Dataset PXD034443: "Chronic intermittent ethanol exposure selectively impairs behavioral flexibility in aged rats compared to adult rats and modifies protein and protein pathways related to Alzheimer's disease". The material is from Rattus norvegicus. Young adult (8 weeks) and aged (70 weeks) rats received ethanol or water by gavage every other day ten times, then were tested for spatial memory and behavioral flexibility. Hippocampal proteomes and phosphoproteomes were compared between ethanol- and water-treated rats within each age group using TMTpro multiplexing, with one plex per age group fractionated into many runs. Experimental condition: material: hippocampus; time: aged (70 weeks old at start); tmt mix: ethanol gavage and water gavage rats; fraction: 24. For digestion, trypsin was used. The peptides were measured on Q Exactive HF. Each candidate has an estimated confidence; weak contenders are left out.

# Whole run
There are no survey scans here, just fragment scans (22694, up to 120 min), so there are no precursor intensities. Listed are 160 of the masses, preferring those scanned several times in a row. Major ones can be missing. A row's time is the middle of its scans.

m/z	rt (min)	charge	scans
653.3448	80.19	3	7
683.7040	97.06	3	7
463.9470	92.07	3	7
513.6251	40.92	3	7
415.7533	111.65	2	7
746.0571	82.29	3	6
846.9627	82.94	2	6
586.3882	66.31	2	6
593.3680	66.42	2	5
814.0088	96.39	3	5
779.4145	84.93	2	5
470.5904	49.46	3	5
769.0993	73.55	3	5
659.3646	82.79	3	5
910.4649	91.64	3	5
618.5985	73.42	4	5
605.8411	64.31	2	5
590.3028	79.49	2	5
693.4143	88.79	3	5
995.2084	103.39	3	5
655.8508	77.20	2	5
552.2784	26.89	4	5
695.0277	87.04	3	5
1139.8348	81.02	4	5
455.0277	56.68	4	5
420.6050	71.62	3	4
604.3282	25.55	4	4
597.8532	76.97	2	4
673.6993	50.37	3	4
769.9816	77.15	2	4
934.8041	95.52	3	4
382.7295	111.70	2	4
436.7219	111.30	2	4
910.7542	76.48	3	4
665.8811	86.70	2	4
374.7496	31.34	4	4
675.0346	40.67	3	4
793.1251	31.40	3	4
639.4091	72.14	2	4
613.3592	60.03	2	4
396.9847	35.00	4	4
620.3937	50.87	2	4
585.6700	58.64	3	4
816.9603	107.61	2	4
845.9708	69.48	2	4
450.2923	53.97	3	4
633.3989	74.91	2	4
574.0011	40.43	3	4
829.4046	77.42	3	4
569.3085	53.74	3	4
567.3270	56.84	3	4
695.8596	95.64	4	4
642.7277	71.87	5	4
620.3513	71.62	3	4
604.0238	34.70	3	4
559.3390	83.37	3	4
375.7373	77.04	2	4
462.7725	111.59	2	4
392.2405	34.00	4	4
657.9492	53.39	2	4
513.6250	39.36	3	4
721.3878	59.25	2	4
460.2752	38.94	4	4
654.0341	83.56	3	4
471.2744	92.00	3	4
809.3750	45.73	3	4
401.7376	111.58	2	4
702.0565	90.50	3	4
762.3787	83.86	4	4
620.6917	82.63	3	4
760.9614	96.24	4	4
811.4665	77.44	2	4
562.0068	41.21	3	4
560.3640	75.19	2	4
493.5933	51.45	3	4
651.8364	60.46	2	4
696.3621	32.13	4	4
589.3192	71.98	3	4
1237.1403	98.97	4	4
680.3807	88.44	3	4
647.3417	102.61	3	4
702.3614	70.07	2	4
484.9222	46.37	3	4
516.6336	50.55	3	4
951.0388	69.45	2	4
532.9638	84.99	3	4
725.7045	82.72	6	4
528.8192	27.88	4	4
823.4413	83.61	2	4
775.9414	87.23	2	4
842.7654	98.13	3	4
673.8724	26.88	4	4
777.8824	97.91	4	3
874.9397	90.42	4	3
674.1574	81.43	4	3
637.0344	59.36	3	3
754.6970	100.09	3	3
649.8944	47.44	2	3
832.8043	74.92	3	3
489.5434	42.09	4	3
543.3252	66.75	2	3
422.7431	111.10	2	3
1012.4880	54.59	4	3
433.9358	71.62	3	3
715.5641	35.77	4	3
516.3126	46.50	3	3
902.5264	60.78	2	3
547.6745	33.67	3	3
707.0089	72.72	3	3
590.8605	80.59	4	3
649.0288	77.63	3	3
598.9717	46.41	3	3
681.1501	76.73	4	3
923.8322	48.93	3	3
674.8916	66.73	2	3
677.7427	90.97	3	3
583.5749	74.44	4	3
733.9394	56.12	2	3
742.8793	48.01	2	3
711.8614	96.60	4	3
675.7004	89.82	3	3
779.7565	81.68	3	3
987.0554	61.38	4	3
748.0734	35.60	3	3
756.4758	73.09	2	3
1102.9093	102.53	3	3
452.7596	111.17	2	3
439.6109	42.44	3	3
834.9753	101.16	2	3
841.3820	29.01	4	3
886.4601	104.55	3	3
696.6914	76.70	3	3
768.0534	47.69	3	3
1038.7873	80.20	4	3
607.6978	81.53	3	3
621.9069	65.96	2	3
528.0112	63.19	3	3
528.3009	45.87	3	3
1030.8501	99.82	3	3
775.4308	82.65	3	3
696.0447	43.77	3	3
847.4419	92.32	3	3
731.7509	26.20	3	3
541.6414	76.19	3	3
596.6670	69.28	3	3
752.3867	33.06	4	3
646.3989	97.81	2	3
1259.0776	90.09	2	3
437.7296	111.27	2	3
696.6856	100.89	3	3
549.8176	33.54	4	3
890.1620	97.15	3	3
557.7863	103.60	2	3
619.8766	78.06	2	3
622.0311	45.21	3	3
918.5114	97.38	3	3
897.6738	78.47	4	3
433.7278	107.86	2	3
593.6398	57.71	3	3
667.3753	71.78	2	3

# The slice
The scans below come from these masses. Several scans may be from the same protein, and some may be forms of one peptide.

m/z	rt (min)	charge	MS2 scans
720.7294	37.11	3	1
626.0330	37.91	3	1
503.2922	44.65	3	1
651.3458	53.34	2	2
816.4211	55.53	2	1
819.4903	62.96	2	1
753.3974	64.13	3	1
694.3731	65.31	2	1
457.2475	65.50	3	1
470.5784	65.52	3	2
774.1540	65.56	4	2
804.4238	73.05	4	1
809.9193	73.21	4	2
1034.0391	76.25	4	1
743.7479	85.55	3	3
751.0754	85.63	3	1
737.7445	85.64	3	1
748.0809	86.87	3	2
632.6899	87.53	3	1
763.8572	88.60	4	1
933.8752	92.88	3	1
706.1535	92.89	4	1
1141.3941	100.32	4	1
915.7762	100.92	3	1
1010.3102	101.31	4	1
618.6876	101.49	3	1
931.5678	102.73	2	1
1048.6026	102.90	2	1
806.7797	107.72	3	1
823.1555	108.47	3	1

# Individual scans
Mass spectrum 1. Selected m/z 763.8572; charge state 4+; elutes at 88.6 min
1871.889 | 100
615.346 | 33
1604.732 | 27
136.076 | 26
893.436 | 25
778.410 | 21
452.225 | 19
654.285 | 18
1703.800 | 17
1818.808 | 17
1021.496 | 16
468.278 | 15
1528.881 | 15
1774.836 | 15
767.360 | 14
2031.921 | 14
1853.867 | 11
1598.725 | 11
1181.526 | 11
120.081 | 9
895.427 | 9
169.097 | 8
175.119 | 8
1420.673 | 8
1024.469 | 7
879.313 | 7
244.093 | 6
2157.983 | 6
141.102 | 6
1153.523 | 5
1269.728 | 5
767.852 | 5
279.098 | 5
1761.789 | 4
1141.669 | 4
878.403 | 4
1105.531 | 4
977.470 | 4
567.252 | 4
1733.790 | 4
Potential peptides: none found

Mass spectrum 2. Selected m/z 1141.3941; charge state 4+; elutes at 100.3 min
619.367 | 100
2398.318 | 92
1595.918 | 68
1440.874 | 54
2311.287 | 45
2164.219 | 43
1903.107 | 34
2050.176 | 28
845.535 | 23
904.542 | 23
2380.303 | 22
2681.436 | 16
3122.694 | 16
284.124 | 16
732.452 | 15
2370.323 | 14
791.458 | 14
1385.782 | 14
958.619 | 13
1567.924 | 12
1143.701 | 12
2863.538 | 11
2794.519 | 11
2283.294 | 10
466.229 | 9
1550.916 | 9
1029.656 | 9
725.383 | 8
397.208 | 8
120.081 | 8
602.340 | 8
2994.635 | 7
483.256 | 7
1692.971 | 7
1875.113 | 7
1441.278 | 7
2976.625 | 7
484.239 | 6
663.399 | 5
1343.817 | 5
Potential peptides:
1) (tmtpro)-SLGTQLPNNRPLPPLFNFSPGELSIQPSLNAILIPPHLR: 0.99
From: Glycogen synthase kinase-3 alpha (Gsk3a, P18265)
Assigned peaks: 120.08 (imm(F)), 284.12 (internal PGE), 397.21 (internal PGEL), 483.26 (internal PSLNA), 484.24 (internal PGELS), 602.34 (y5-17), 619.37 (y5), 663.40 (b4), 732.45 (y6), 791.46 (b5), 845.54 (y7), 904.54 (b6), 958.62 (y8), 1029.66 (y9), 1143.70 (y10), 1343.82 (y12), 1385.78 (b10), 1440.87 (y13), 1441.28 (b24^2), 1550.92 (y14-18), 1567.92 (a12), 1595.92 (b12), 1692.97 (b13), 1875.11 (a15), 1903.11 (b15), 2050.18 (b16), 2164.22 (b17), 2283.29 (a18), 2311.29 (b18), 2370.32 (a19), 2380.30 (b19-18), 2398.32 (b19), 2681.44 (b22), 2794.52 (b23), 2863.54 (b24-18), 2976.63 (b25-18), 2994.64 (b25), 3122.69 (b26)

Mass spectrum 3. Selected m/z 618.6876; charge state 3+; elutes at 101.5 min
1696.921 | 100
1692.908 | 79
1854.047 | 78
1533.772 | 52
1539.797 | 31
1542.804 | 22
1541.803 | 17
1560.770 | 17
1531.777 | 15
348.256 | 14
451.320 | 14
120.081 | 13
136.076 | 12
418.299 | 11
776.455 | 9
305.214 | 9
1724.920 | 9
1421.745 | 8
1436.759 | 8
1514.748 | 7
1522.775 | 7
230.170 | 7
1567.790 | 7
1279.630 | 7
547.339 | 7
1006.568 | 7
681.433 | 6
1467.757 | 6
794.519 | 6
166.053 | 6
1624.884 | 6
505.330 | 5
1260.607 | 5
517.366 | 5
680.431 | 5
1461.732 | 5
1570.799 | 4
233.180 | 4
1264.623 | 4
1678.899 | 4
Potential peptides: not identified

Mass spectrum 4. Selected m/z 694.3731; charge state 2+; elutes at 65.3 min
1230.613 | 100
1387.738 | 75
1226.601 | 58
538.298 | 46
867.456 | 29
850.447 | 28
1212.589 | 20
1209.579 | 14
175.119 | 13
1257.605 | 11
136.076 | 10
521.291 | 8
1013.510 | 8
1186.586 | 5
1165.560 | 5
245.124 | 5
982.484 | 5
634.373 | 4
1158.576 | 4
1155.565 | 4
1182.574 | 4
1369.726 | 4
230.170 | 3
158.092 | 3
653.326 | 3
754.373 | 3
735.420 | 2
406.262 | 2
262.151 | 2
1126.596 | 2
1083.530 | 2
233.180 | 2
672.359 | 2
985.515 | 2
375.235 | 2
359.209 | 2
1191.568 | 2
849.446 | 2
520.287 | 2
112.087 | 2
Potential peptides:
1) (tmtpro)-TDLTDYLSR: 0.99
From: Cytochrome b-c1 complex subunit 1, mitochondrial (Uqcrc1, Q68FY0)
Assigned peaks: 112.09 (imm(R-17)), 136.08 (imm(Y)), 158.09 (y1-17), 175.12 (y1), 245.12 (y2-17), 262.15 (y2), 375.24 (y3), 406.26 (b1), 520.29 (y4-18), 521.29 (b2), 538.30 (y4), 634.37 (b3), 653.33 (y5), 735.42 (b4), 754.37 (y6), 849.45 (y7-18), 850.45 (b5), 867.46 (y7), 982.48 (y8), 985.52 (a6), 1013.51 (b6), 1126.60 (b7), 1387.74 (p)

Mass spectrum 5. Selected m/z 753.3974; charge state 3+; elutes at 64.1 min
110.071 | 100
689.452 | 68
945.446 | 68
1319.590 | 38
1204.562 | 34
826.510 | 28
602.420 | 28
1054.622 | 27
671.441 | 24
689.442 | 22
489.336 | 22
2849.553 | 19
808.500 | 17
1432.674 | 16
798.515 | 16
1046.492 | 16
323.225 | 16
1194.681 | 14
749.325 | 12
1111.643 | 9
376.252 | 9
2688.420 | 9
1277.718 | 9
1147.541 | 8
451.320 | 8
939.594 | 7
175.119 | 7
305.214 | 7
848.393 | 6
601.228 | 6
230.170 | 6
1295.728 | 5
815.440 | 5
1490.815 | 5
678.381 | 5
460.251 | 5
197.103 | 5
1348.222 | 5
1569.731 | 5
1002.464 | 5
Potential peptides:
1) (tmtpro)-ALISHLDGTTPVC(cam)EDIGR: 0.99
From: Cytochrome b-c1 complex subunit 1, mitochondrial (Uqcrc1, Q68FY0)
Assigned peaks: 110.07 (imm(H)), 175.12 (y1), 305.21 (cleaved tag), 376.25 (b1), 460.25 (y4), 489.34 (b2), 601.23 (internal PVC(cam)ED), 602.42 (b3), 671.44 (b4-18), 689.45 (b4), 749.33 (y6), 798.52 (a5), 808.50 (b5-18), 826.51 (b5), 848.39 (y7), 939.59 (b6), 945.45 (y8), 1046.49 (y9), 1054.62 (b7), 1111.64 (b8), 1147.54 (y10), 1194.68 (b9-18), 1204.56 (y11), 1295.73 (b10-18), 1319.59 (y12), 1432.67 (y13), 1569.73 (y14)

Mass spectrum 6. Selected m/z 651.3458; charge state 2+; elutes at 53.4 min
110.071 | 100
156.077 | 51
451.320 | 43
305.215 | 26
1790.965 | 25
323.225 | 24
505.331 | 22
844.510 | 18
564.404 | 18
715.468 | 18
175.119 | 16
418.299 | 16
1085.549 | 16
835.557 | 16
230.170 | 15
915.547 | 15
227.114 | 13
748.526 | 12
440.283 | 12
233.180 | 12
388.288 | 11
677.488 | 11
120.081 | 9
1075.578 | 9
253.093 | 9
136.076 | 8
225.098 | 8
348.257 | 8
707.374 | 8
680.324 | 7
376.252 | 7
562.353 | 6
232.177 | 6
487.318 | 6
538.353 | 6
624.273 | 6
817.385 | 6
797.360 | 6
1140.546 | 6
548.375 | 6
Potential peptides:
1) (tmtpro)-LSPLEAC(cam)AH: 0.99
From: Glycogen synthase kinase-3 alpha (Gsk3a, P18265)
Assigned peaks: 110.07 (imm(H)), 156.08 (y1), 227.11 (y2), 305.22 (cleaved tag), 418.30 (b1), 487.32 (b2-18), 505.33 (b2), 715.47 (b4), 797.36 (y7), 844.51 (b5), 915.55 (b6), 1075.58 (b7)

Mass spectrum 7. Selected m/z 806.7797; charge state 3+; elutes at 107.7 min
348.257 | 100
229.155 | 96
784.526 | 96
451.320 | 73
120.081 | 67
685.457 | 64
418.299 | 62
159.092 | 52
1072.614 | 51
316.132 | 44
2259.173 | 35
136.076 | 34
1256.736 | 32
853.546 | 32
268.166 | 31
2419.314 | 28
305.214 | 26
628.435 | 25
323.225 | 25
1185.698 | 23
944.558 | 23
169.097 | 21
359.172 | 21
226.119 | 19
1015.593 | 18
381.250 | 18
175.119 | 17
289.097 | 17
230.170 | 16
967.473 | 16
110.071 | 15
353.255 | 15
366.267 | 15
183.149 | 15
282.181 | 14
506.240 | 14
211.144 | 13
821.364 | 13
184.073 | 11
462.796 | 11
Potential peptides:
1) (tmtpro)-LPLGVC(cam)AGIAPFNFPAM(ox)IPL: 0.70
2) (tmtpro)-LPLGVC(cam)AGIAP(ox)FNFPAMIPL: 0.10
3) (tmtpro)-LPLGVC(cam)AGIAPFNFP(ox)AMIPL: 0.10
These differ only in where the modification sits.
From: Methylmalonate-semialdehyde/malonate-semialdehyde dehydrogenase [acylating], mitochondrial (Aldh6a1, Q02253)
Assigned peaks (top candidate): 120.08 (imm(F)), 169.10 (internal AP), 211.14 (y2-18), 229.16 (y2), 268.17 (internal PLG), 282.18 (internal IAP), 289.10 (internal C(cam)AG), 305.21 (cleaved tag), 316.13 (internal PAM(ox)), 359.17 (internal PFN), 418.30 (b1), 506.24 (internal PFNF), 628.44 (b3), 685.46 (b4), 784.53 (b5), 944.56 (b6), 1015.59 (b7), 1072.61 (b8), 1185.70 (b9), 1256.74 (b10)

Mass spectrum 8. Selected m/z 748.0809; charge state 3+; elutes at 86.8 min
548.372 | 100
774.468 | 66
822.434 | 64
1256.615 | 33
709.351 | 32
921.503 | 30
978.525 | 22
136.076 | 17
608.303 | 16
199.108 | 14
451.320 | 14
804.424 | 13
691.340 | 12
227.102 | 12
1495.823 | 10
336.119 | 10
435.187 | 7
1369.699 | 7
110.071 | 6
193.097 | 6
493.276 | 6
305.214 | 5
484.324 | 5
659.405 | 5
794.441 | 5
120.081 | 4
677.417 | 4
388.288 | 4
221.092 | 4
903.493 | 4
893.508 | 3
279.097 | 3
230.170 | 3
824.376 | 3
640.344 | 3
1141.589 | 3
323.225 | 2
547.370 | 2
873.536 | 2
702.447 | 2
Potential peptides:
1) (tmtpro)-GMDTLVGYDLVPEPK(tmtpro): 0.99
From: Cytochrome c oxidase subunit 5A, mitochondrial (LOC100361008, A0A8I6A0L0)
Assigned peaks: 136.08 (imm(Y)), 193.10 (internal GY-28), 199.11 (internal PE-28), 221.09 (internal GY), 227.10 (internal PE), 279.10 (internal YD), 305.21 (cleaved tag), 336.12 (internal GYD), 435.19 (internal VGYD), 451.32 (y1), 493.28 (b2), 548.37 (y2), 608.30 (b3), 659.41 (y3-18), 677.42 (y3), 691.34 (b4-18), 709.35 (b4), 774.47 (y4), 794.44 (a5), 804.42 (b5-18), 822.43 (b5), 873.54 (y5), 893.51 (a6), 903.49 (b6-18), 921.50 (b6), 978.53 (b7), 1141.59 (b8), 1256.62 (b9), 1369.70 (b10)

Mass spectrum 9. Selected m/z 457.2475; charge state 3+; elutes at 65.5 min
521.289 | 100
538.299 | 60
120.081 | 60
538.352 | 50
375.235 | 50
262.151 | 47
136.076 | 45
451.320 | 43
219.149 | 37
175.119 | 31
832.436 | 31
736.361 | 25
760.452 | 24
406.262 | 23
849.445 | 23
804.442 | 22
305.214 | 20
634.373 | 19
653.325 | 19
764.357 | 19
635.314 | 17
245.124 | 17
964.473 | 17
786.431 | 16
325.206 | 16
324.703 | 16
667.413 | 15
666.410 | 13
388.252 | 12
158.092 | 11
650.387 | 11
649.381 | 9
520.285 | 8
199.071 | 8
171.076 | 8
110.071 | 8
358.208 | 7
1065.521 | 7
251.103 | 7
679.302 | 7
Relative to scan 4, this peptide measures about 18.01 Da lighter. The peaks in common include that scan's b1, b2, b3, y1, y2, y3, y4 and y5. Shifted by that mass: scan 4's b5 to 832.44, y6 to 736.36, y7 to 849.45, y8 to 964.47.
Potential peptides:
1) (tmtpro)-TDLT(-h2o)DYLSR: 0.70
2) (tmtpro)-TDLTD(-h2o)YLSR: 0.15
These differ only in where the modification sits.
From: Cytochrome b-c1 complex subunit 1, mitochondrial (Uqcrc1, Q68FY0)
Assigned peaks (top candidate): 136.08 (imm(Y)), 158.09 (y1-17), 171.08 (internal T(-h2o)D-28), 175.12 (y1), 199.07 (internal T(-h2o)D), 245.12 (y2-17), 262.15 (y2), 305.21 (cleaved tag), 358.21 (y3-17), 375.24 (y3), 406.26 (b1), 520.29 (y4-18), 521.29 (b2), 538.30 (y4), 634.37 (b3), 635.31 (y5-18), 653.33 (y5), 736.36 (y6), 804.44 (a5), 832.44 (b5), 849.45 (y7), 964.47 (y8)

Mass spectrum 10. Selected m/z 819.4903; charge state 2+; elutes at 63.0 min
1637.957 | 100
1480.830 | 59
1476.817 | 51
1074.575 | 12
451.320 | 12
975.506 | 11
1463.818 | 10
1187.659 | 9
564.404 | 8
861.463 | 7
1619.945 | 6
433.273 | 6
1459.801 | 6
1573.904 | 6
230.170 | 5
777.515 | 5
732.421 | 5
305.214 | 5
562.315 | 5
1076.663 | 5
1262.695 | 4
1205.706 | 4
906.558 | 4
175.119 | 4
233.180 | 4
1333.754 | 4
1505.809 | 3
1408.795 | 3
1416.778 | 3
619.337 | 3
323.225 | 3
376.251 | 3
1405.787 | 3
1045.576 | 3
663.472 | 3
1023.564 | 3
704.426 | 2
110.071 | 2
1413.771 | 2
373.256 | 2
Potential peptides:
1) (tmtpro)-QEGLENVLK(tmtpro): 0.99
From: Junction plakoglobin (Jup, Q6P0K8)
Assigned peaks: 305.21 (cleaved tag), 433.27 (b1), 451.32 (y1), 562.32 (b2), 564.40 (y2), 619.34 (b3), 663.47 (y3), 704.43 (a4), 732.42 (b4), 777.52 (y4), 861.46 (b5), 906.56 (y5), 975.51 (b6), 1074.58 (b7), 1076.66 (y7), 1187.66 (b8), 1205.71 (y8)

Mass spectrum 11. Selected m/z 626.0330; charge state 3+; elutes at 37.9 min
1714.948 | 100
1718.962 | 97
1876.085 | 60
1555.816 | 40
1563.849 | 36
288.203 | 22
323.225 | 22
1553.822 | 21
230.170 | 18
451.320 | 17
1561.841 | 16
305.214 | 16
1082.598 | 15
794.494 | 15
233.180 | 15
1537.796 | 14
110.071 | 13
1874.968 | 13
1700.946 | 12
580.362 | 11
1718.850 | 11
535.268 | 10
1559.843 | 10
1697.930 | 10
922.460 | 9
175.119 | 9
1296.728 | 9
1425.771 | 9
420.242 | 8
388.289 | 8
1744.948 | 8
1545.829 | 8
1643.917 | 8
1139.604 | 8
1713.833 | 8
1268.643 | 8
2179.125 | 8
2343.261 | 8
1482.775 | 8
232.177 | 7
Potential peptides:
1) (tmtpro)-DDK(tmtpro)DTIEK(tmtpro): 0.90
From: Ras-related C3 botulinum toxin substrate 1 (Rac1, Q6RUV5)
Assigned peaks: 305.21 (cleaved tag), 420.24 (b1), 451.32 (y1), 535.27 (b2), 580.36 (y2), 794.49 (y4), 1082.60 (b4), 1296.73 (b6), 1425.77 (b7), 1876.09 (p)

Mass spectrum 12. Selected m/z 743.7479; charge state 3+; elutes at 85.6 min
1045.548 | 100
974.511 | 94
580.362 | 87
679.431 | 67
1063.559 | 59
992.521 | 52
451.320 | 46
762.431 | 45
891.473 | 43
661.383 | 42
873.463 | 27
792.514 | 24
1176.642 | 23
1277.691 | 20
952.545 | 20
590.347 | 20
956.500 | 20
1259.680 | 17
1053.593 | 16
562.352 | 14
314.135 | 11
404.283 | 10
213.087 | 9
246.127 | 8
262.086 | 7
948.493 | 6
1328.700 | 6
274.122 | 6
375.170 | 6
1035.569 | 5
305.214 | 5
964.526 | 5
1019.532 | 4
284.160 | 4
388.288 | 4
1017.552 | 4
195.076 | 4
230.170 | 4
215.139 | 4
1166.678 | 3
Potential peptides:
1) (tmtpro)-VGEATETALTC(cam)LVEK(tmtpro): 0.99
From: Sarcoplasmic/endoplasmic reticulum calcium ATPase 2 (Atp2a2, P11507) (or a close relative)
Assigned peaks: 215.14 (internal LT), 246.13 (internal C(cam)L-28), 262.09 (internal TC(cam)), 274.12 (internal C(cam)L), 305.21 (cleaved tag), 375.17 (internal LTC(cam)), 404.28 (b1), 451.32 (y1), 562.35 (a3), 580.36 (y2), 590.35 (b3), 661.38 (b4), 679.43 (y3), 762.43 (b5), 792.51 (y4), 873.46 (b6-18), 891.47 (b6), 952.55 (y5), 964.53 (a7), 974.51 (b7-18), 992.52 (b7), 1035.57 (a8), 1045.55 (b8-18), 1053.59 (y6), 1063.56 (b8), 1166.68 (y7), 1176.64 (b9), 1259.68 (b10-18), 1277.69 (b10)

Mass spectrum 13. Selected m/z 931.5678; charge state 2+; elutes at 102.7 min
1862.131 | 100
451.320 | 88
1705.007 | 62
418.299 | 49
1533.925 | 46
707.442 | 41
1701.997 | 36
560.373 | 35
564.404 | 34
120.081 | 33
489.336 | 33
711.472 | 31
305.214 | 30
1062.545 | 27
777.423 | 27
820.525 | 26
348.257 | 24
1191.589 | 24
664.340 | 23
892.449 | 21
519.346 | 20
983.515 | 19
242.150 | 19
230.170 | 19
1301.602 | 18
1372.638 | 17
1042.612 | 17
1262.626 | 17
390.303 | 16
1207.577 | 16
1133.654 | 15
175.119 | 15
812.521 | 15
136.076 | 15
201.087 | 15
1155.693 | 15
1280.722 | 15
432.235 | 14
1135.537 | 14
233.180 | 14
Potential peptides:
1) (tmtpro)-LAAFLETTFLK(tmtpro): 0.99
From: Nuclear receptor binding protein 2 (Nrbp2, D3ZA69)
Assigned peaks: 120.08 (imm(F)), 305.21 (cleaved tag), 390.30 (a1), 418.30 (b1), 451.32 (y1), 489.34 (b2), 560.37 (b3), 564.40 (y2), 707.44 (b4), 711.47 (y3), 812.52 (y4), 820.53 (b5), 1042.61 (y6), 1133.65 (b8-18), 1155.69 (y7), 1280.72 (b9-18), 1862.13 (p)
Likely interfering peptide: (tmtpro)-QAC(cam)LDQDAVIASFDQLYDAWR, charge 3, m/z 930.46; its peaks: 175.12 (y1), 432.24 (y3), 664.34 (b3), 777.42 (b4), 892.45 (b5), 1135.54 (b7)

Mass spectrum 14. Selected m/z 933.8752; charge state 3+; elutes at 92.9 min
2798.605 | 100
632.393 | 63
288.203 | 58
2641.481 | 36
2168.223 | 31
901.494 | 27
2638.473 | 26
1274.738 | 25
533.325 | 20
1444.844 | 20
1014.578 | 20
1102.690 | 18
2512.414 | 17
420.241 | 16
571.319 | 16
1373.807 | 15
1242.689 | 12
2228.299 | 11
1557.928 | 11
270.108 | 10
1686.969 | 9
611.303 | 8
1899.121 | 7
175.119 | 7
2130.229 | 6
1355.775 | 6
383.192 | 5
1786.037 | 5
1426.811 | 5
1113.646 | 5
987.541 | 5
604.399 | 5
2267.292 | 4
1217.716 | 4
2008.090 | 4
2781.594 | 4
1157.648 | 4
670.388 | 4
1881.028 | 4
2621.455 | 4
Potential peptides:
1) (tmtpro)-DIVPGDIVEIAVGDK(tmtpro)VPADIR: 0.99
From: Sarcoplasmic/endoplasmic reticulum calcium ATPase 2 (Atp2a2, P11507)
Assigned peaks: 175.12 (y1), 270.11 (internal PGD), 288.20 (y2), 383.19 (internal PGDI), 420.24 (b1), 533.33 (b2), 571.32 (y5), 604.40 (a3), 611.30 (internal PGDIVE), 632.39 (b3), 670.39 (y6), 901.49 (b6), 1014.58 (b7), 1102.69 (y7), 1113.65 (b8), 1217.72 (y8), 1242.69 (b9), 1274.74 (y9), 1355.78 (b10), 1373.81 (y10), 1426.81 (b11), 1444.84 (y11), 1557.93 (y12), 1686.97 (y13), 1786.04 (y14), 1899.12 (y15), 2130.23 (b15), 2168.22 (y18), 2267.29 (y19), 2512.41 (b19)

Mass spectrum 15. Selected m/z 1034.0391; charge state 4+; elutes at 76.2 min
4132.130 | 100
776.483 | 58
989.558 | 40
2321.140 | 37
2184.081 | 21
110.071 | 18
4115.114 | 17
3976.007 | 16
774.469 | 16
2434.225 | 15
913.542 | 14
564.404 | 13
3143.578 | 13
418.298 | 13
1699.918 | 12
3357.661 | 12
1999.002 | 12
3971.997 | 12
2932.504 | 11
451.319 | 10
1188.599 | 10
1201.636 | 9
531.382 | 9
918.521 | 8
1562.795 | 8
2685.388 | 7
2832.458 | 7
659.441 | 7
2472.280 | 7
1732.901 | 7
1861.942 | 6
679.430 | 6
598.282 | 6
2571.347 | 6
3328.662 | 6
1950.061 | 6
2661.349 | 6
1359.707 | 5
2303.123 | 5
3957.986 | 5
Potential peptides:
1) (tmtpro)-LLQDSGAPDGTLNIIHGQHEAVNFIC(cam)DHPDIK(tmtpro): 0.99
From: Methylmalonate-semialdehyde/malonate-semialdehyde dehydrogenase [acylating], mitochondrial (Aldh6a1, Q02253)
Assigned peaks: 110.07 (imm(H)), 418.30 (b1), 451.32 (y1), 531.38 (b2), 564.40 (y2), 598.28 (internal PDGTLN), 659.44 (b3), 679.43 (y3), 774.47 (b4), 776.48 (y4), 913.54 (y5), 918.52 (b6), 989.56 (b7), 1188.60 (y7), 1201.64 (b9), 1359.71 (b11), 1562.80 (y10), 1699.92 (b14), 1732.90 (y12), 1861.94 (y13), 1950.06 (b16), 1999.00 (y14), 2184.08 (y16), 2303.12 (y17-18), 2321.14 (y17), 2434.23 (y18), 2472.28 (b21), 2571.35 (b22), 2661.35 (y20), 2685.39 (b23), 2832.46 (b24), 2932.50 (y23), 3357.66 (b28)

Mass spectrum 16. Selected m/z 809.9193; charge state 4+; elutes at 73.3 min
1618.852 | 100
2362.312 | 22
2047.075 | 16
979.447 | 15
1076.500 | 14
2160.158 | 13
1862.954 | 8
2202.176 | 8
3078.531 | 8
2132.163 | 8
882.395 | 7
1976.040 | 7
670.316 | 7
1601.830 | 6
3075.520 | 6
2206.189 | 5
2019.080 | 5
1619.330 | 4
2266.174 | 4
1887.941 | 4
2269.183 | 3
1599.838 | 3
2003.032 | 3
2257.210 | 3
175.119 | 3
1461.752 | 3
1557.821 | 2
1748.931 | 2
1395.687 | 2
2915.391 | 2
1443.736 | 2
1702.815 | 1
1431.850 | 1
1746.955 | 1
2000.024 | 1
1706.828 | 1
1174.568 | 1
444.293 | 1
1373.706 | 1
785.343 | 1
Potential peptides:
1) (tmtpro)-SSSTGNLLDK(tmtpro)DDLALPPPDYGTSSR with a sodium ion in place of a proton (+21.982 Da) (unlocalised): 0.40
From: BAR/IMD domain-containing adapter protein 2 (Baiap2, Q6GMN2), if the peptide is right
Assigned peaks: 175.12 (y1), 670.32 (y6), 785.34 (y7), 882.40 (y8), 979.45 (y9), 1076.50 (y10), 1373.71 (y13), 1748.93 (b11)

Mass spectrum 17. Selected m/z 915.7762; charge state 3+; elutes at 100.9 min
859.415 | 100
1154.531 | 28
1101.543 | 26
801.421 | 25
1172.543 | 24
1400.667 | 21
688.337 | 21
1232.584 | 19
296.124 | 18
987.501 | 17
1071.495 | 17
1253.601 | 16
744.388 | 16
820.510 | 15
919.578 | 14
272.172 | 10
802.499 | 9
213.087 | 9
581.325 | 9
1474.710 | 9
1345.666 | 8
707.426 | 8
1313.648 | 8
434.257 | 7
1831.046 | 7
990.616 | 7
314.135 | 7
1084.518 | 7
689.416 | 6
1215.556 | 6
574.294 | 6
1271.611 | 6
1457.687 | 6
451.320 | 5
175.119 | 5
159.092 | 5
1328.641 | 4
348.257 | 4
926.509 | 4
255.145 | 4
Potential peptides:
1) (tmtpro)-EFYDPDTVELMNWINSNTPR: 0.99
From: Dpy-19 like C-mannosyltransferase 3 (Dpy19l3, D4A9G5)
Assigned peaks: 159.09 (imm(W)), 175.12 (y1), 213.09 (internal DP), 255.15 (y2-17), 272.17 (y2), 296.12 (internal PDT-18), 314.14 (internal PDT), 434.26 (b1), 574.29 (y5), 581.33 (b2), 688.34 (y6), 744.39 (b3), 801.42 (y7), 859.42 (b4), 987.50 (y8), 1071.50 (b6), 1084.52 (y9-17), 1101.54 (y9), 1154.53 (b7-18), 1172.54 (b7), 1215.56 (y10-17), 1232.58 (y10), 1253.60 (b8-18), 1271.61 (b8), 1328.64 (y11-17), 1345.67 (y11), 1457.69 (y12-17), 1474.71 (y12)
Likely interfering peptide: (tmtpro)-STITIVAEEVSGTNDYVQLTFR, charge 3, m/z 916.49; its peaks: 707.43 (b4), 820.51 (b5), 919.58 (b6), 926.51 (y7), 990.62 (b7), 1313.65 (y11)

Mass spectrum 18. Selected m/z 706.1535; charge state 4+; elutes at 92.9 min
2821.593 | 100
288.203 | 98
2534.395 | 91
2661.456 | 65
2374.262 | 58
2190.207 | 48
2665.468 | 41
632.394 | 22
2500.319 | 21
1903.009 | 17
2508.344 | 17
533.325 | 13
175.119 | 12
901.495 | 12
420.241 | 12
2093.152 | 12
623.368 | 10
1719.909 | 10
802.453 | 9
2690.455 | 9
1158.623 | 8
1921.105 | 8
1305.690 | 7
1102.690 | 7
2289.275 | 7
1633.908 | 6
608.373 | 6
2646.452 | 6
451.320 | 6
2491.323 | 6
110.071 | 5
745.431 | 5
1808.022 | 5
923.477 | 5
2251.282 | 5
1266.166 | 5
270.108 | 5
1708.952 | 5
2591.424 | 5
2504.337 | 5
Against scan 14, this peptide measures about 21.98 Da heavier. Recurring here: that scan's b1, b2, b3, b6, y1, y2 and y7. Shifted by that mass: scan 14's b19 to 2534.40, y13 to 1708.95, y14 to 1808.02, y15 to 1921.11, y18 to 2190.21.
Potential peptides:
1) (tmtpro)-DIVPGDIVEIAVGDK(tmtpro)VPADIR, carrying a sodium ion in place of a proton (+21.982 Da) at an undetermined site: 0.90
From: Sarcoplasmic/endoplasmic reticulum calcium ATPase 2 (Atp2a2, P11507)
Assigned peaks: 175.12 (y1), 270.11 (internal PGD), 288.20 (y2), 420.24 (b1), 533.33 (b2), 632.39 (b3), 901.50 (b6), 1102.69 (y7), 1708.95 (y13), 1719.91 (b14), 1808.02 (y14), 1921.11 (y15), 2093.15 (y17), 2190.21 (y18), 2251.28 (b16), 2289.28 (y19), 2534.40 (b19), 2821.59 (p)

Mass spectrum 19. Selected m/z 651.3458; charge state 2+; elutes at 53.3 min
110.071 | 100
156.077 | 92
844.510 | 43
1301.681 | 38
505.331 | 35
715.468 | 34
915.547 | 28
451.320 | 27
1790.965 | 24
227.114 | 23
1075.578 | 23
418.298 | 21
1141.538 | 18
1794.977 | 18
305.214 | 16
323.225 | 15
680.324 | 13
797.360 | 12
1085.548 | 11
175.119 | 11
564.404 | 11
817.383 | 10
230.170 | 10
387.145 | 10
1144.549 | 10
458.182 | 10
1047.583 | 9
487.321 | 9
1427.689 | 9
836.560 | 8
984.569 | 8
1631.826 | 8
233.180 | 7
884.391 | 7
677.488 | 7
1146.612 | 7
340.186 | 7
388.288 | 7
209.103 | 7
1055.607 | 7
The same precursor as scan 6 and at about the same time. Shared peaks include that scan's b2, b4, b5, b6, b7, y1, y2 and y7.
Potential peptides:
1) (tmtpro)-LSPLEAC(cam)AH: 0.99
From: Glycogen synthase kinase-3 alpha (Gsk3a, P18265)
Assigned peaks: 110.07 (imm(H)), 156.08 (y1), 209.10 (y2-18), 227.11 (y2), 305.21 (cleaved tag), 340.19 (internal PLE), 387.15 (y3), 418.30 (b1), 458.18 (y4), 487.32 (b2-18), 505.33 (b2), 715.47 (b4), 797.36 (y7), 844.51 (b5), 884.39 (y8), 915.55 (b6), 1047.58 (a7), 1075.58 (b7), 1146.61 (b8), 1301.68 (p)

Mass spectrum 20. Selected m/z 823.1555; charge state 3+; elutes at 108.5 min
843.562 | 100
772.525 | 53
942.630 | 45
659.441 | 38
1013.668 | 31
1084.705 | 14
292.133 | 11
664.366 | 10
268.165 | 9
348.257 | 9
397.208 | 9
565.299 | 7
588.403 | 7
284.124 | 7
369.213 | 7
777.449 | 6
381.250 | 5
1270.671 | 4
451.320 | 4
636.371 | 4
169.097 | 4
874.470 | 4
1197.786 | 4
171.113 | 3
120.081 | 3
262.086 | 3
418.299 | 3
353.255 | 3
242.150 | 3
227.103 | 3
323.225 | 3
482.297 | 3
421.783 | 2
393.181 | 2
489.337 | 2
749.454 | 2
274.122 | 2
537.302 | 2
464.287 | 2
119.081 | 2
Potential peptides:
1) (tmtpro)-IAVALAVAAIPEGLPAVITTC(cam)L: 0.99
From: Sarcoplasmic/endoplasmic reticulum calcium ATPase 2 (Atp2a2, P11507) (or a close relative)
Assigned peaks: 169.10 (internal PA), 171.11 (internal AV), 227.10 (internal PE), 242.15 (internal AVA), 262.09 (internal TC(cam)), 268.17 (internal GLP), 274.12 (y2-18), 284.12 (internal PEG), 292.13 (y2), 381.25 (internal LPAV), 393.18 (y3), 397.21 (internal IPEG), 418.30 (b1), 482.30 (internal PAVIT), 489.34 (b2), 565.30 (internal PEGLPA), 588.40 (b3), 659.44 (b4), 772.53 (b5), 843.56 (b6), 874.47 (y8), 942.63 (b7), 1013.67 (b8), 1084.71 (b9), 1197.79 (b10), 1270.67 (y12)

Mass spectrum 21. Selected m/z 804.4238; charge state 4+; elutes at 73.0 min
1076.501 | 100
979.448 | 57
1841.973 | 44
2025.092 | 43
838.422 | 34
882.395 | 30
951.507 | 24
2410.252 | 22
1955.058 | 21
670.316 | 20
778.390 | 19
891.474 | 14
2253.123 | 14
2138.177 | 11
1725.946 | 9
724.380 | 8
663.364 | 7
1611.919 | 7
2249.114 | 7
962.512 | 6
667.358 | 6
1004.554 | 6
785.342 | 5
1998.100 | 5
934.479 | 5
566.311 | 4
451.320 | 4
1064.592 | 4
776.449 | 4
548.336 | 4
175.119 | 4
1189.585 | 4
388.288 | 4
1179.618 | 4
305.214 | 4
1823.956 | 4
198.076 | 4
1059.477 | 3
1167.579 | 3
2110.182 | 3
Potential peptides:
1) (tmtpro)-SSSTGNLLDK(tmtpro)DDLALPPPDYGTSSR: 0.99
From: BAR/IMD domain-containing adapter protein 2 (Baiap2, Q6GMN2)
Assigned peaks: 175.12 (y1), 305.21 (cleaved tag), 548.34 (internal DK(tmtpro)), 566.31 (b3), 663.36 (internal DK(tmtpro)D), 667.36 (b4), 670.32 (y6), 724.38 (b5), 776.45 (internal LDK(tmtpro)D), 778.39 (internal DK(tmtpro)DD), 785.34 (y7), 838.42 (b6), 882.40 (y8), 934.48 (b7-17), 951.51 (b7), 979.45 (y9), 1004.55 (b14-18^2), 1059.48 (y10-17), 1064.59 (b8), 1076.50 (y10), 1179.62 (b9), 1189.59 (y11), 1611.92 (b10), 1823.96 (b12-18), 1841.97 (b12), 1955.06 (b13)

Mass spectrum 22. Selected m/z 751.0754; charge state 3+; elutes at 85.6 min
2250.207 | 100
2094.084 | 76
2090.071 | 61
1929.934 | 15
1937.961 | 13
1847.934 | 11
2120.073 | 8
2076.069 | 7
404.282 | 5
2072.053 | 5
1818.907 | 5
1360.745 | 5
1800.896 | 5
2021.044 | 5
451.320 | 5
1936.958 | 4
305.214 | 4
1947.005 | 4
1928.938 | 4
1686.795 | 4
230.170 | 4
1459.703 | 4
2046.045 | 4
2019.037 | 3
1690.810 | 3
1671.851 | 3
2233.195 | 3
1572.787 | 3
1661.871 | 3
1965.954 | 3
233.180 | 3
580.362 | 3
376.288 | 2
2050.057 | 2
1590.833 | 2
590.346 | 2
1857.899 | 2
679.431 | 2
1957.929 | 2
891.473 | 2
Potential peptides: unassigned

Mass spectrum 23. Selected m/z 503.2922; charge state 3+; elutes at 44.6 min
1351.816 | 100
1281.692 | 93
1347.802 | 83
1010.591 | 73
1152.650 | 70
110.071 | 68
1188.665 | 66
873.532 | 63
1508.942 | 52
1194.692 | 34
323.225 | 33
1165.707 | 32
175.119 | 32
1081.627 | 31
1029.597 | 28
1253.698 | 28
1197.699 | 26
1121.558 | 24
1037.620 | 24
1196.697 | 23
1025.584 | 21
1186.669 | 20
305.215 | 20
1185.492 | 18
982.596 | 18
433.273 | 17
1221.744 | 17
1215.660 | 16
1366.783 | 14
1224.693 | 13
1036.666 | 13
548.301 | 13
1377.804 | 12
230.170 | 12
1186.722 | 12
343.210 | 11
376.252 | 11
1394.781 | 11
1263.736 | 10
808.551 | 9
Potential peptides: no confident match

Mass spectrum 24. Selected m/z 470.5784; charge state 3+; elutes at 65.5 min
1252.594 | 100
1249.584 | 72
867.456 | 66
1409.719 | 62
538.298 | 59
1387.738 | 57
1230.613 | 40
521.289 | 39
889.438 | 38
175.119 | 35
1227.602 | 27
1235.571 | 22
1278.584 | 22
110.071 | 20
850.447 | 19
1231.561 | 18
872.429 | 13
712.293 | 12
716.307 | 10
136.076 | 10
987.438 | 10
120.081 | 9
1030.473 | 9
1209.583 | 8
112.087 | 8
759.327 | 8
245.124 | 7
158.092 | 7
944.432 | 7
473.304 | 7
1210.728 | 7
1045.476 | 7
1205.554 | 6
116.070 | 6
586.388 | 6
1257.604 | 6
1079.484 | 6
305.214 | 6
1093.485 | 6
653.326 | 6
Potential peptides:
1) (tmtpro)-TDLTDYLSR with a sodium ion in place of a proton (+21.982 Da) (unlocalised): 0.40
From: Cytochrome b-c1 complex subunit 1, mitochondrial (Uqcrc1, Q68FY0), if the peptide is right
Assigned peaks: 112.09 (imm(R-17)), 136.08 (imm(Y)), 158.09 (y1-17), 175.12 (y1), 245.12 (y2-17), 305.21 (cleaved tag), 521.29 (b2), 538.30 (y4), 759.33 (y6-17), 872.43 (b5), 889.44 (y7), 987.44 (y8-17), 1409.72 (p)

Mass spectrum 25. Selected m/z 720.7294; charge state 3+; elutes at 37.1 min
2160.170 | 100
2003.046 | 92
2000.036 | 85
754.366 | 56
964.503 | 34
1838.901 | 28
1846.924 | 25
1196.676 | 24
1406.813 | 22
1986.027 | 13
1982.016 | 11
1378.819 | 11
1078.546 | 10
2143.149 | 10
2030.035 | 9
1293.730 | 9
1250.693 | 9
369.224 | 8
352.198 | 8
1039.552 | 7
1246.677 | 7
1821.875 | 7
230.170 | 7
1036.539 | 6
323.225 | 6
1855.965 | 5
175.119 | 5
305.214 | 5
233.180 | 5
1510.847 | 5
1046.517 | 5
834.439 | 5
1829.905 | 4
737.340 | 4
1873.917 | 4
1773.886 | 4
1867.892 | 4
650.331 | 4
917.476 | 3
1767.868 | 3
Potential peptides:
1) (tmtpro)-SEEK(tmtpro)NPIPQC(cam)PPR: 0.99
From: Ryanodine receptor 3 (Ryr3, A0ABK0LPH6)
Assigned peaks: 175.12 (y1), 305.21 (cleaved tag), 352.20 (y3-17), 369.22 (y3), 650.33 (b3), 737.34 (y6-17), 754.37 (y6), 964.50 (y8), 1078.55 (y9), 1196.68 (b5), 1293.73 (b6), 1378.82 (a7), 1406.81 (b7), 1510.85 (y10), 2160.17 (p)

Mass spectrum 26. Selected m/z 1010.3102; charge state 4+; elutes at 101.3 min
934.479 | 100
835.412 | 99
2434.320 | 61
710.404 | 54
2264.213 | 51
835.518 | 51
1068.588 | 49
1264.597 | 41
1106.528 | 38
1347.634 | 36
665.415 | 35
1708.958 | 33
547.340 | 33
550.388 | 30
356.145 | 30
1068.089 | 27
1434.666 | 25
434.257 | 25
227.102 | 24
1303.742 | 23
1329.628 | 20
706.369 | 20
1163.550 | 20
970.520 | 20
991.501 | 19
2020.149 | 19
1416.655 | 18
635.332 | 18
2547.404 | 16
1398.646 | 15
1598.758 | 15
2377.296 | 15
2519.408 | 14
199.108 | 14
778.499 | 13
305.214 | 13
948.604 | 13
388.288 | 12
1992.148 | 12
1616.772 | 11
Potential peptides:
1) (tmtpro)-EIYPYVIQELRPTLN(deam)ELGISTPEELGLDK(tmtpro)V: 0.90
From: Cytochrome c oxidase subunit 5A, mitochondrial (LOC100361008, A0A8I6A0L0)
Assigned peaks: 199.11 (internal PT), 227.10 (internal PE), 305.21 (cleaved tag), 356.15 (internal PEE), 434.26 (b1), 547.34 (b2), 550.39 (y2), 665.42 (y3), 710.40 (b3), 778.50 (y4), 835.52 (y5), 948.60 (y6), 970.52 (b5), 1068.09 (b15^2), 1068.59 (b15^2 isotope), 1303.74 (y9), 1708.96 (b11), 1992.15 (a14), 2020.15 (b14), 2264.21 (b16), 2377.30 (b17), 2434.32 (b18), 2519.41 (a19), 2547.40 (b19)

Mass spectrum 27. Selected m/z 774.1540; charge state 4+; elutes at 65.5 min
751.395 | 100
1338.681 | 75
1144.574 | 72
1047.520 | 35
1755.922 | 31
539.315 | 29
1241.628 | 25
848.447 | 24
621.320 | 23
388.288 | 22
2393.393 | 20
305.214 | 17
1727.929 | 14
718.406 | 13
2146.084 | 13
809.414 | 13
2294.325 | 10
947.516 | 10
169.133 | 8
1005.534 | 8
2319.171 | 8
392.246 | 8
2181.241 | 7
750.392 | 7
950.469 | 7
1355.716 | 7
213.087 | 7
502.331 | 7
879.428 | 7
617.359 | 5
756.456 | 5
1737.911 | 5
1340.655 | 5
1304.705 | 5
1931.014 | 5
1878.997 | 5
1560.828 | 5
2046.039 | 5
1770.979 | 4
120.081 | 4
Potential peptides:
1) (tmtpro)-SFPDPVTDC(cam)K(tmtpro)PPPPAQEFQTAR: 0.98
From: Ral GTPase-activating protein subunit beta (Ralgapb, P86410)
Assigned peaks: 120.08 (imm(F)), 213.09 (internal PD), 305.21 (cleaved tag), 392.25 (b1), 539.32 (b2), 621.32 (y11^2), 751.40 (b4), 809.41 (internal TDC(cam)K(tmtpro)), 848.45 (b5), 879.43 (y7), 947.52 (b6), 950.47 (y8), 1005.53 (internal PVTDC(cam)K(tmtpro)), 1047.52 (y9), 1144.57 (y10), 1241.63 (y11), 1338.68 (y12), 1727.93 (a10), 1737.91 (b10-18), 1755.92 (b10), 1770.98 (y13), 1931.01 (y14), 2046.04 (y15)

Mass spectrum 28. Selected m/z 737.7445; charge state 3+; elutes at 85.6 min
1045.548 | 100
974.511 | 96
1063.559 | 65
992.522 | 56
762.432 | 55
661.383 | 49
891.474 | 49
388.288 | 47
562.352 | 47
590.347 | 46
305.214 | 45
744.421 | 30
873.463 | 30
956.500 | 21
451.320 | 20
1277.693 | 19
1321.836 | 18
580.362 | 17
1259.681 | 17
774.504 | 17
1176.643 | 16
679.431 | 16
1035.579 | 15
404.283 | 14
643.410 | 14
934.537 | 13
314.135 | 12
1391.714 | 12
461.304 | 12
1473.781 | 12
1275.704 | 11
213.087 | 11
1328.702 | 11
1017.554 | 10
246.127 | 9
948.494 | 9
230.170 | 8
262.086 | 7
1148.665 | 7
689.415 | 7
Potential peptides: no peptide assigned

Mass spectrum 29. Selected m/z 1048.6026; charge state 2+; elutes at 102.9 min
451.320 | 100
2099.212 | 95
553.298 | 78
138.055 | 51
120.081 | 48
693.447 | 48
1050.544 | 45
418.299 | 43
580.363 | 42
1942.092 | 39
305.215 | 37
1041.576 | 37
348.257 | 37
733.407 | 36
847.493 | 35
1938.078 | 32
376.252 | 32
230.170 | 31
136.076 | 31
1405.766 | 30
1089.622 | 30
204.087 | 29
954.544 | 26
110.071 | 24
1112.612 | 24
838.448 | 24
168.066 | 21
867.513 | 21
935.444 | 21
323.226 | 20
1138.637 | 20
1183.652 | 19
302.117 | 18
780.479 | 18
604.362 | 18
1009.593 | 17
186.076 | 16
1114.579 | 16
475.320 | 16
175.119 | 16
Potential peptides:
1) (tmtpro)-AVEELLESLDLEK(tmtpro): 0.99
From: Unconventional myosin-XVIIIa (Myo18a, D3ZFD0)
Assigned peaks: 305.22 (cleaved tag), 348.26 (a1), 376.25 (b1), 451.32 (y1), 475.32 (b2), 580.36 (y2), 604.36 (b3), 693.45 (y3), 733.41 (b4)

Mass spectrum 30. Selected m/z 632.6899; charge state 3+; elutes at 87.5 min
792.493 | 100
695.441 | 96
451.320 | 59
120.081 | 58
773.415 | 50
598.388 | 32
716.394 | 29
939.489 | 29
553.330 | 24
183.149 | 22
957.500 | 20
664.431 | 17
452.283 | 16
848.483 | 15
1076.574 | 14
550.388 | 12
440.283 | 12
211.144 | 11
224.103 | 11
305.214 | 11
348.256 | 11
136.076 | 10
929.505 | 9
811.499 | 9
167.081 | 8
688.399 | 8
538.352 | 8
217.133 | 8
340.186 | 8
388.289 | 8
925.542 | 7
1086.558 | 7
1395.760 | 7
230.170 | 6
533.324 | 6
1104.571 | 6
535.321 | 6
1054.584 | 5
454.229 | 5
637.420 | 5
Potential peptides:
1) (tmtpro)-FTYGPSFPPFK(tmtpro): 0.99
From: Ral GTPase-activating protein subunit beta (Ralgapb, P86410)
Assigned peaks: 120.08 (imm(F)), 136.08 (imm(Y)), 305.21 (cleaved tag), 451.32 (y1), 452.28 (b1), 535.32 (b2-18), 553.33 (b2), 598.39 (y2), 688.40 (a3), 695.44 (y3), 716.39 (b3), 773.42 (b4), 792.49 (y4), 929.51 (a6), 939.49 (b6-18), 957.50 (b6), 1076.57 (a7), 1086.56 (b7-18), 1104.57 (b7)

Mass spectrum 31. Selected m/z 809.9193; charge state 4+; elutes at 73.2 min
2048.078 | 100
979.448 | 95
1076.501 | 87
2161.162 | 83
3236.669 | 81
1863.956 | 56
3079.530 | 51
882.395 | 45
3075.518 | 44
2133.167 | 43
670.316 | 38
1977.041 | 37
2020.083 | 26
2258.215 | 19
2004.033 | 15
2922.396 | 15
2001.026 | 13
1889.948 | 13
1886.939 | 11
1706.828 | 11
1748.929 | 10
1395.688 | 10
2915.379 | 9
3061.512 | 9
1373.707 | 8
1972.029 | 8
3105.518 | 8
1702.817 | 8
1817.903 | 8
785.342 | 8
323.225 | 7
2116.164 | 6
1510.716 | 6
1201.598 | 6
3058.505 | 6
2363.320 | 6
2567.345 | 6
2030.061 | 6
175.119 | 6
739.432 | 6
Potential peptides:
1) (tmtpro)-SSSTGNLLDK(tmtpro)DDLALPPPDYGTSSR, carrying a sodium ion in place of a proton (+21.982 Da) at an undetermined site: 0.40
From: BAR/IMD domain-containing adapter protein 2 (Baiap2, Q6GMN2), if the peptide is right
Assigned peaks: 175.12 (y1), 670.32 (y6), 785.34 (y7), 882.40 (y8), 979.45 (y9), 1076.50 (y10), 1373.71 (y13), 1748.93 (b11), 1863.96 (b12), 1977.04 (b13), 2020.08 (a14), 2030.06 (b14-18), 2048.08 (b14), 2133.17 (a15), 2161.16 (b15), 2258.22 (b16), 2567.35 (b19), 3236.67 (p)

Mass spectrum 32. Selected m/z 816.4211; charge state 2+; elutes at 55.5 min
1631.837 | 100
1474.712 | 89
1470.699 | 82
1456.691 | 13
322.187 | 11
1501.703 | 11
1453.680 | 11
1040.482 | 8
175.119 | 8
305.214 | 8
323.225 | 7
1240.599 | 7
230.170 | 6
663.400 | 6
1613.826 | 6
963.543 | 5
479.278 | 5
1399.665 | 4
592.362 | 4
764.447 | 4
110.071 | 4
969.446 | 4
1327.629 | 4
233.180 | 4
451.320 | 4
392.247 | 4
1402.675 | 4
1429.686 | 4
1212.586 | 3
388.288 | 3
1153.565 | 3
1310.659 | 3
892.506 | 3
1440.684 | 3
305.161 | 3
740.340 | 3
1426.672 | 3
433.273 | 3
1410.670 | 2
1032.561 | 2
Potential peptides:
1) (tmtpro)-SSIATQASMEFR: 0.99
From: Ral GTPase-activating protein subunit beta (Ralgapb, P86410)
Assigned peaks: 175.12 (y1), 305.16 (y2-17), 305.21 (cleaved tag), 322.19 (y2), 392.25 (b1), 479.28 (b2), 592.36 (b3), 663.40 (b4), 740.34 (y6), 764.45 (b5), 892.51 (b6), 963.54 (b7), 969.45 (y8), 1032.56 (b8-18), 1040.48 (y9), 1153.57 (y10), 1240.60 (y11), 1310.66 (b10), 1631.84 (p)

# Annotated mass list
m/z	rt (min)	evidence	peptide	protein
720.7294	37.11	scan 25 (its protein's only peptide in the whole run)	(tmtpro)-SEEK(tmtpro)NPIPQC(cam)PPR	Ryr3 (rests on one peptide)
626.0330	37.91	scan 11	(tmtpro)-DDK(tmtpro)DTIEK(tmtpro)	Rac1
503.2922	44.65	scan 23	not assigned	-
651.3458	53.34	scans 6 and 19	(tmtpro)-LSPLEAC(cam)AH	Gsk3a
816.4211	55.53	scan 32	(tmtpro)-SSIATQASMEFR	Ralgapb
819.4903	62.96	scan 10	(tmtpro)-QEGLENVLK(tmtpro)	Jup
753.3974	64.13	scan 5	(tmtpro)-ALISHLDGTTPVC(cam)EDIGR	Uqcrc1
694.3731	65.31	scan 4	(tmtpro)-TDLTDYLSR	Uqcrc1
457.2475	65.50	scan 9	(tmtpro)-TDLT(-h2o)DYLSR (site uncertain)	Uqcrc1
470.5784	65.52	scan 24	(tmtpro)-TDLTDYLSR, carrying a sodium ion in place of a proton (+21.982 Da) at an undetermined site (only a guess)	Uqcrc1, if the peptide is right
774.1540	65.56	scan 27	(tmtpro)-SFPDPVTDC(cam)K(tmtpro)PPPPAQEFQTAR	Ralgapb
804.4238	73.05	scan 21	(tmtpro)-SSSTGNLLDK(tmtpro)DDLALPPPDYGTSSR	Baiap2
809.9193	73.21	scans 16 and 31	(tmtpro)-SSSTGNLLDK(tmtpro)DDLALPPPDYGTSSR + a sodium ion in place of a proton (+21.982 Da) (site open) (only a guess)	Baiap2, if the peptide is right
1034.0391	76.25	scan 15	(tmtpro)-LLQDSGAPDGTLNIIHGQHEAVNFIC(cam)DHPDIK(tmtpro)	Aldh6a1
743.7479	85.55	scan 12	(tmtpro)-VGEATETALTC(cam)LVEK(tmtpro)	Atp2a2 (or a close relative)
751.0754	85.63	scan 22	not assigned	-
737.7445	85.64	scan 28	not assigned	-
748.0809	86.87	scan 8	(tmtpro)-GMDTLVGYDLVPEPK(tmtpro)	Cytochrome c oxidase subunit 5A, mitochondrial (A0A8I6A0L0)
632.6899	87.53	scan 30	(tmtpro)-FTYGPSFPPFK(tmtpro)	Ralgapb
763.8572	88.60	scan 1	not assigned	-
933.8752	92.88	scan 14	(tmtpro)-DIVPGDIVEIAVGDK(tmtpro)VPADIR	Atp2a2
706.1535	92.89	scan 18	(tmtpro)-DIVPGDIVEIAVGDK(tmtpro)VPADIR and a sodium ion in place of a proton (+21.982 Da), position not fixed by the fragments	Atp2a2
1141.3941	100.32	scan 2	(tmtpro)-SLGTQLPNNRPLPPLFNFSPGELSIQPSLNAILIPPHLR	Gsk3a
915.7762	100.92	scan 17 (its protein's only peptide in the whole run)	(tmtpro)-EFYDPDTVELMNWINSNTPR	Dpy19l3 (rests on one peptide)
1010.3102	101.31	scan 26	(tmtpro)-EIYPYVIQELRPTLN(deam)ELGISTPEELGLDK(tmtpro)V	Cytochrome c oxidase subunit 5A, mitochondrial (A0A8I6A0L0)
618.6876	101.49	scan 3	not assigned	-
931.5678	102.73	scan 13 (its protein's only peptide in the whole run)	(tmtpro)-LAAFLETTFLK(tmtpro)	Nrbp2 (rests on one peptide)
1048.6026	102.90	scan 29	(tmtpro)-AVEELLESLDLEK(tmtpro)	Myo18a
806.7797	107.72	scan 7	(tmtpro)-LPLGVC(cam)AGIAPFNFPAM(ox)IPL (site uncertain)	Aldh6a1
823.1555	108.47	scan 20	(tmtpro)-IAVALAVAAIPEGLPAVITTC(cam)L	Atp2a2 (or a close relative)

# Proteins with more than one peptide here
- Scans 2, 6 and 19: 2 peptides of Glycogen synthase kinase-3 alpha (Gsk3a, P18265). These scans cover residues 392-400 and 408-446 of its 483 residues.
- Scans 4, 5 and 9: 2 peptides of Cytochrome b-c1 complex subunit 1, mitochondrial (Uqcrc1, Q68FY0). These scans cover residues 214-222 and 398-415 of its 480 residues. Scan 24 may belong here too.
- Scans 7 and 15: 2 peptides of Methylmalonate-semialdehyde/malonate-semialdehyde dehydrogenase [acylating], mitochondrial (Aldh6a1, Q02253). These scans cover residues 174-193 and 224-255 of its 535 residues.
- Scans 8 and 26: 2 peptides of Cytochrome c oxidase subunit 5A, mitochondrial (LOC100361008, A0A8I6A0L0). These scans cover residues 69-83 and 117-146 of its 146 residues.
- Scans 12, 14, 18 and 20: 3 peptides of Sarcoplasmic/endoplasmic reticulum calcium ATPase 2 (Atp2a2, P11507). These scans cover residues 144-164, 298-319 and 437-451 of its 1043 residues. 2 of the peptides could also come from a close relative.
- Scans 27, 30 and 32: 3 peptides of Ral GTPase-activating protein subunit beta (Ralgapb, P86410). These scans cover residues 251-261, 484-495 and 1077-1098 of its 1484 residues.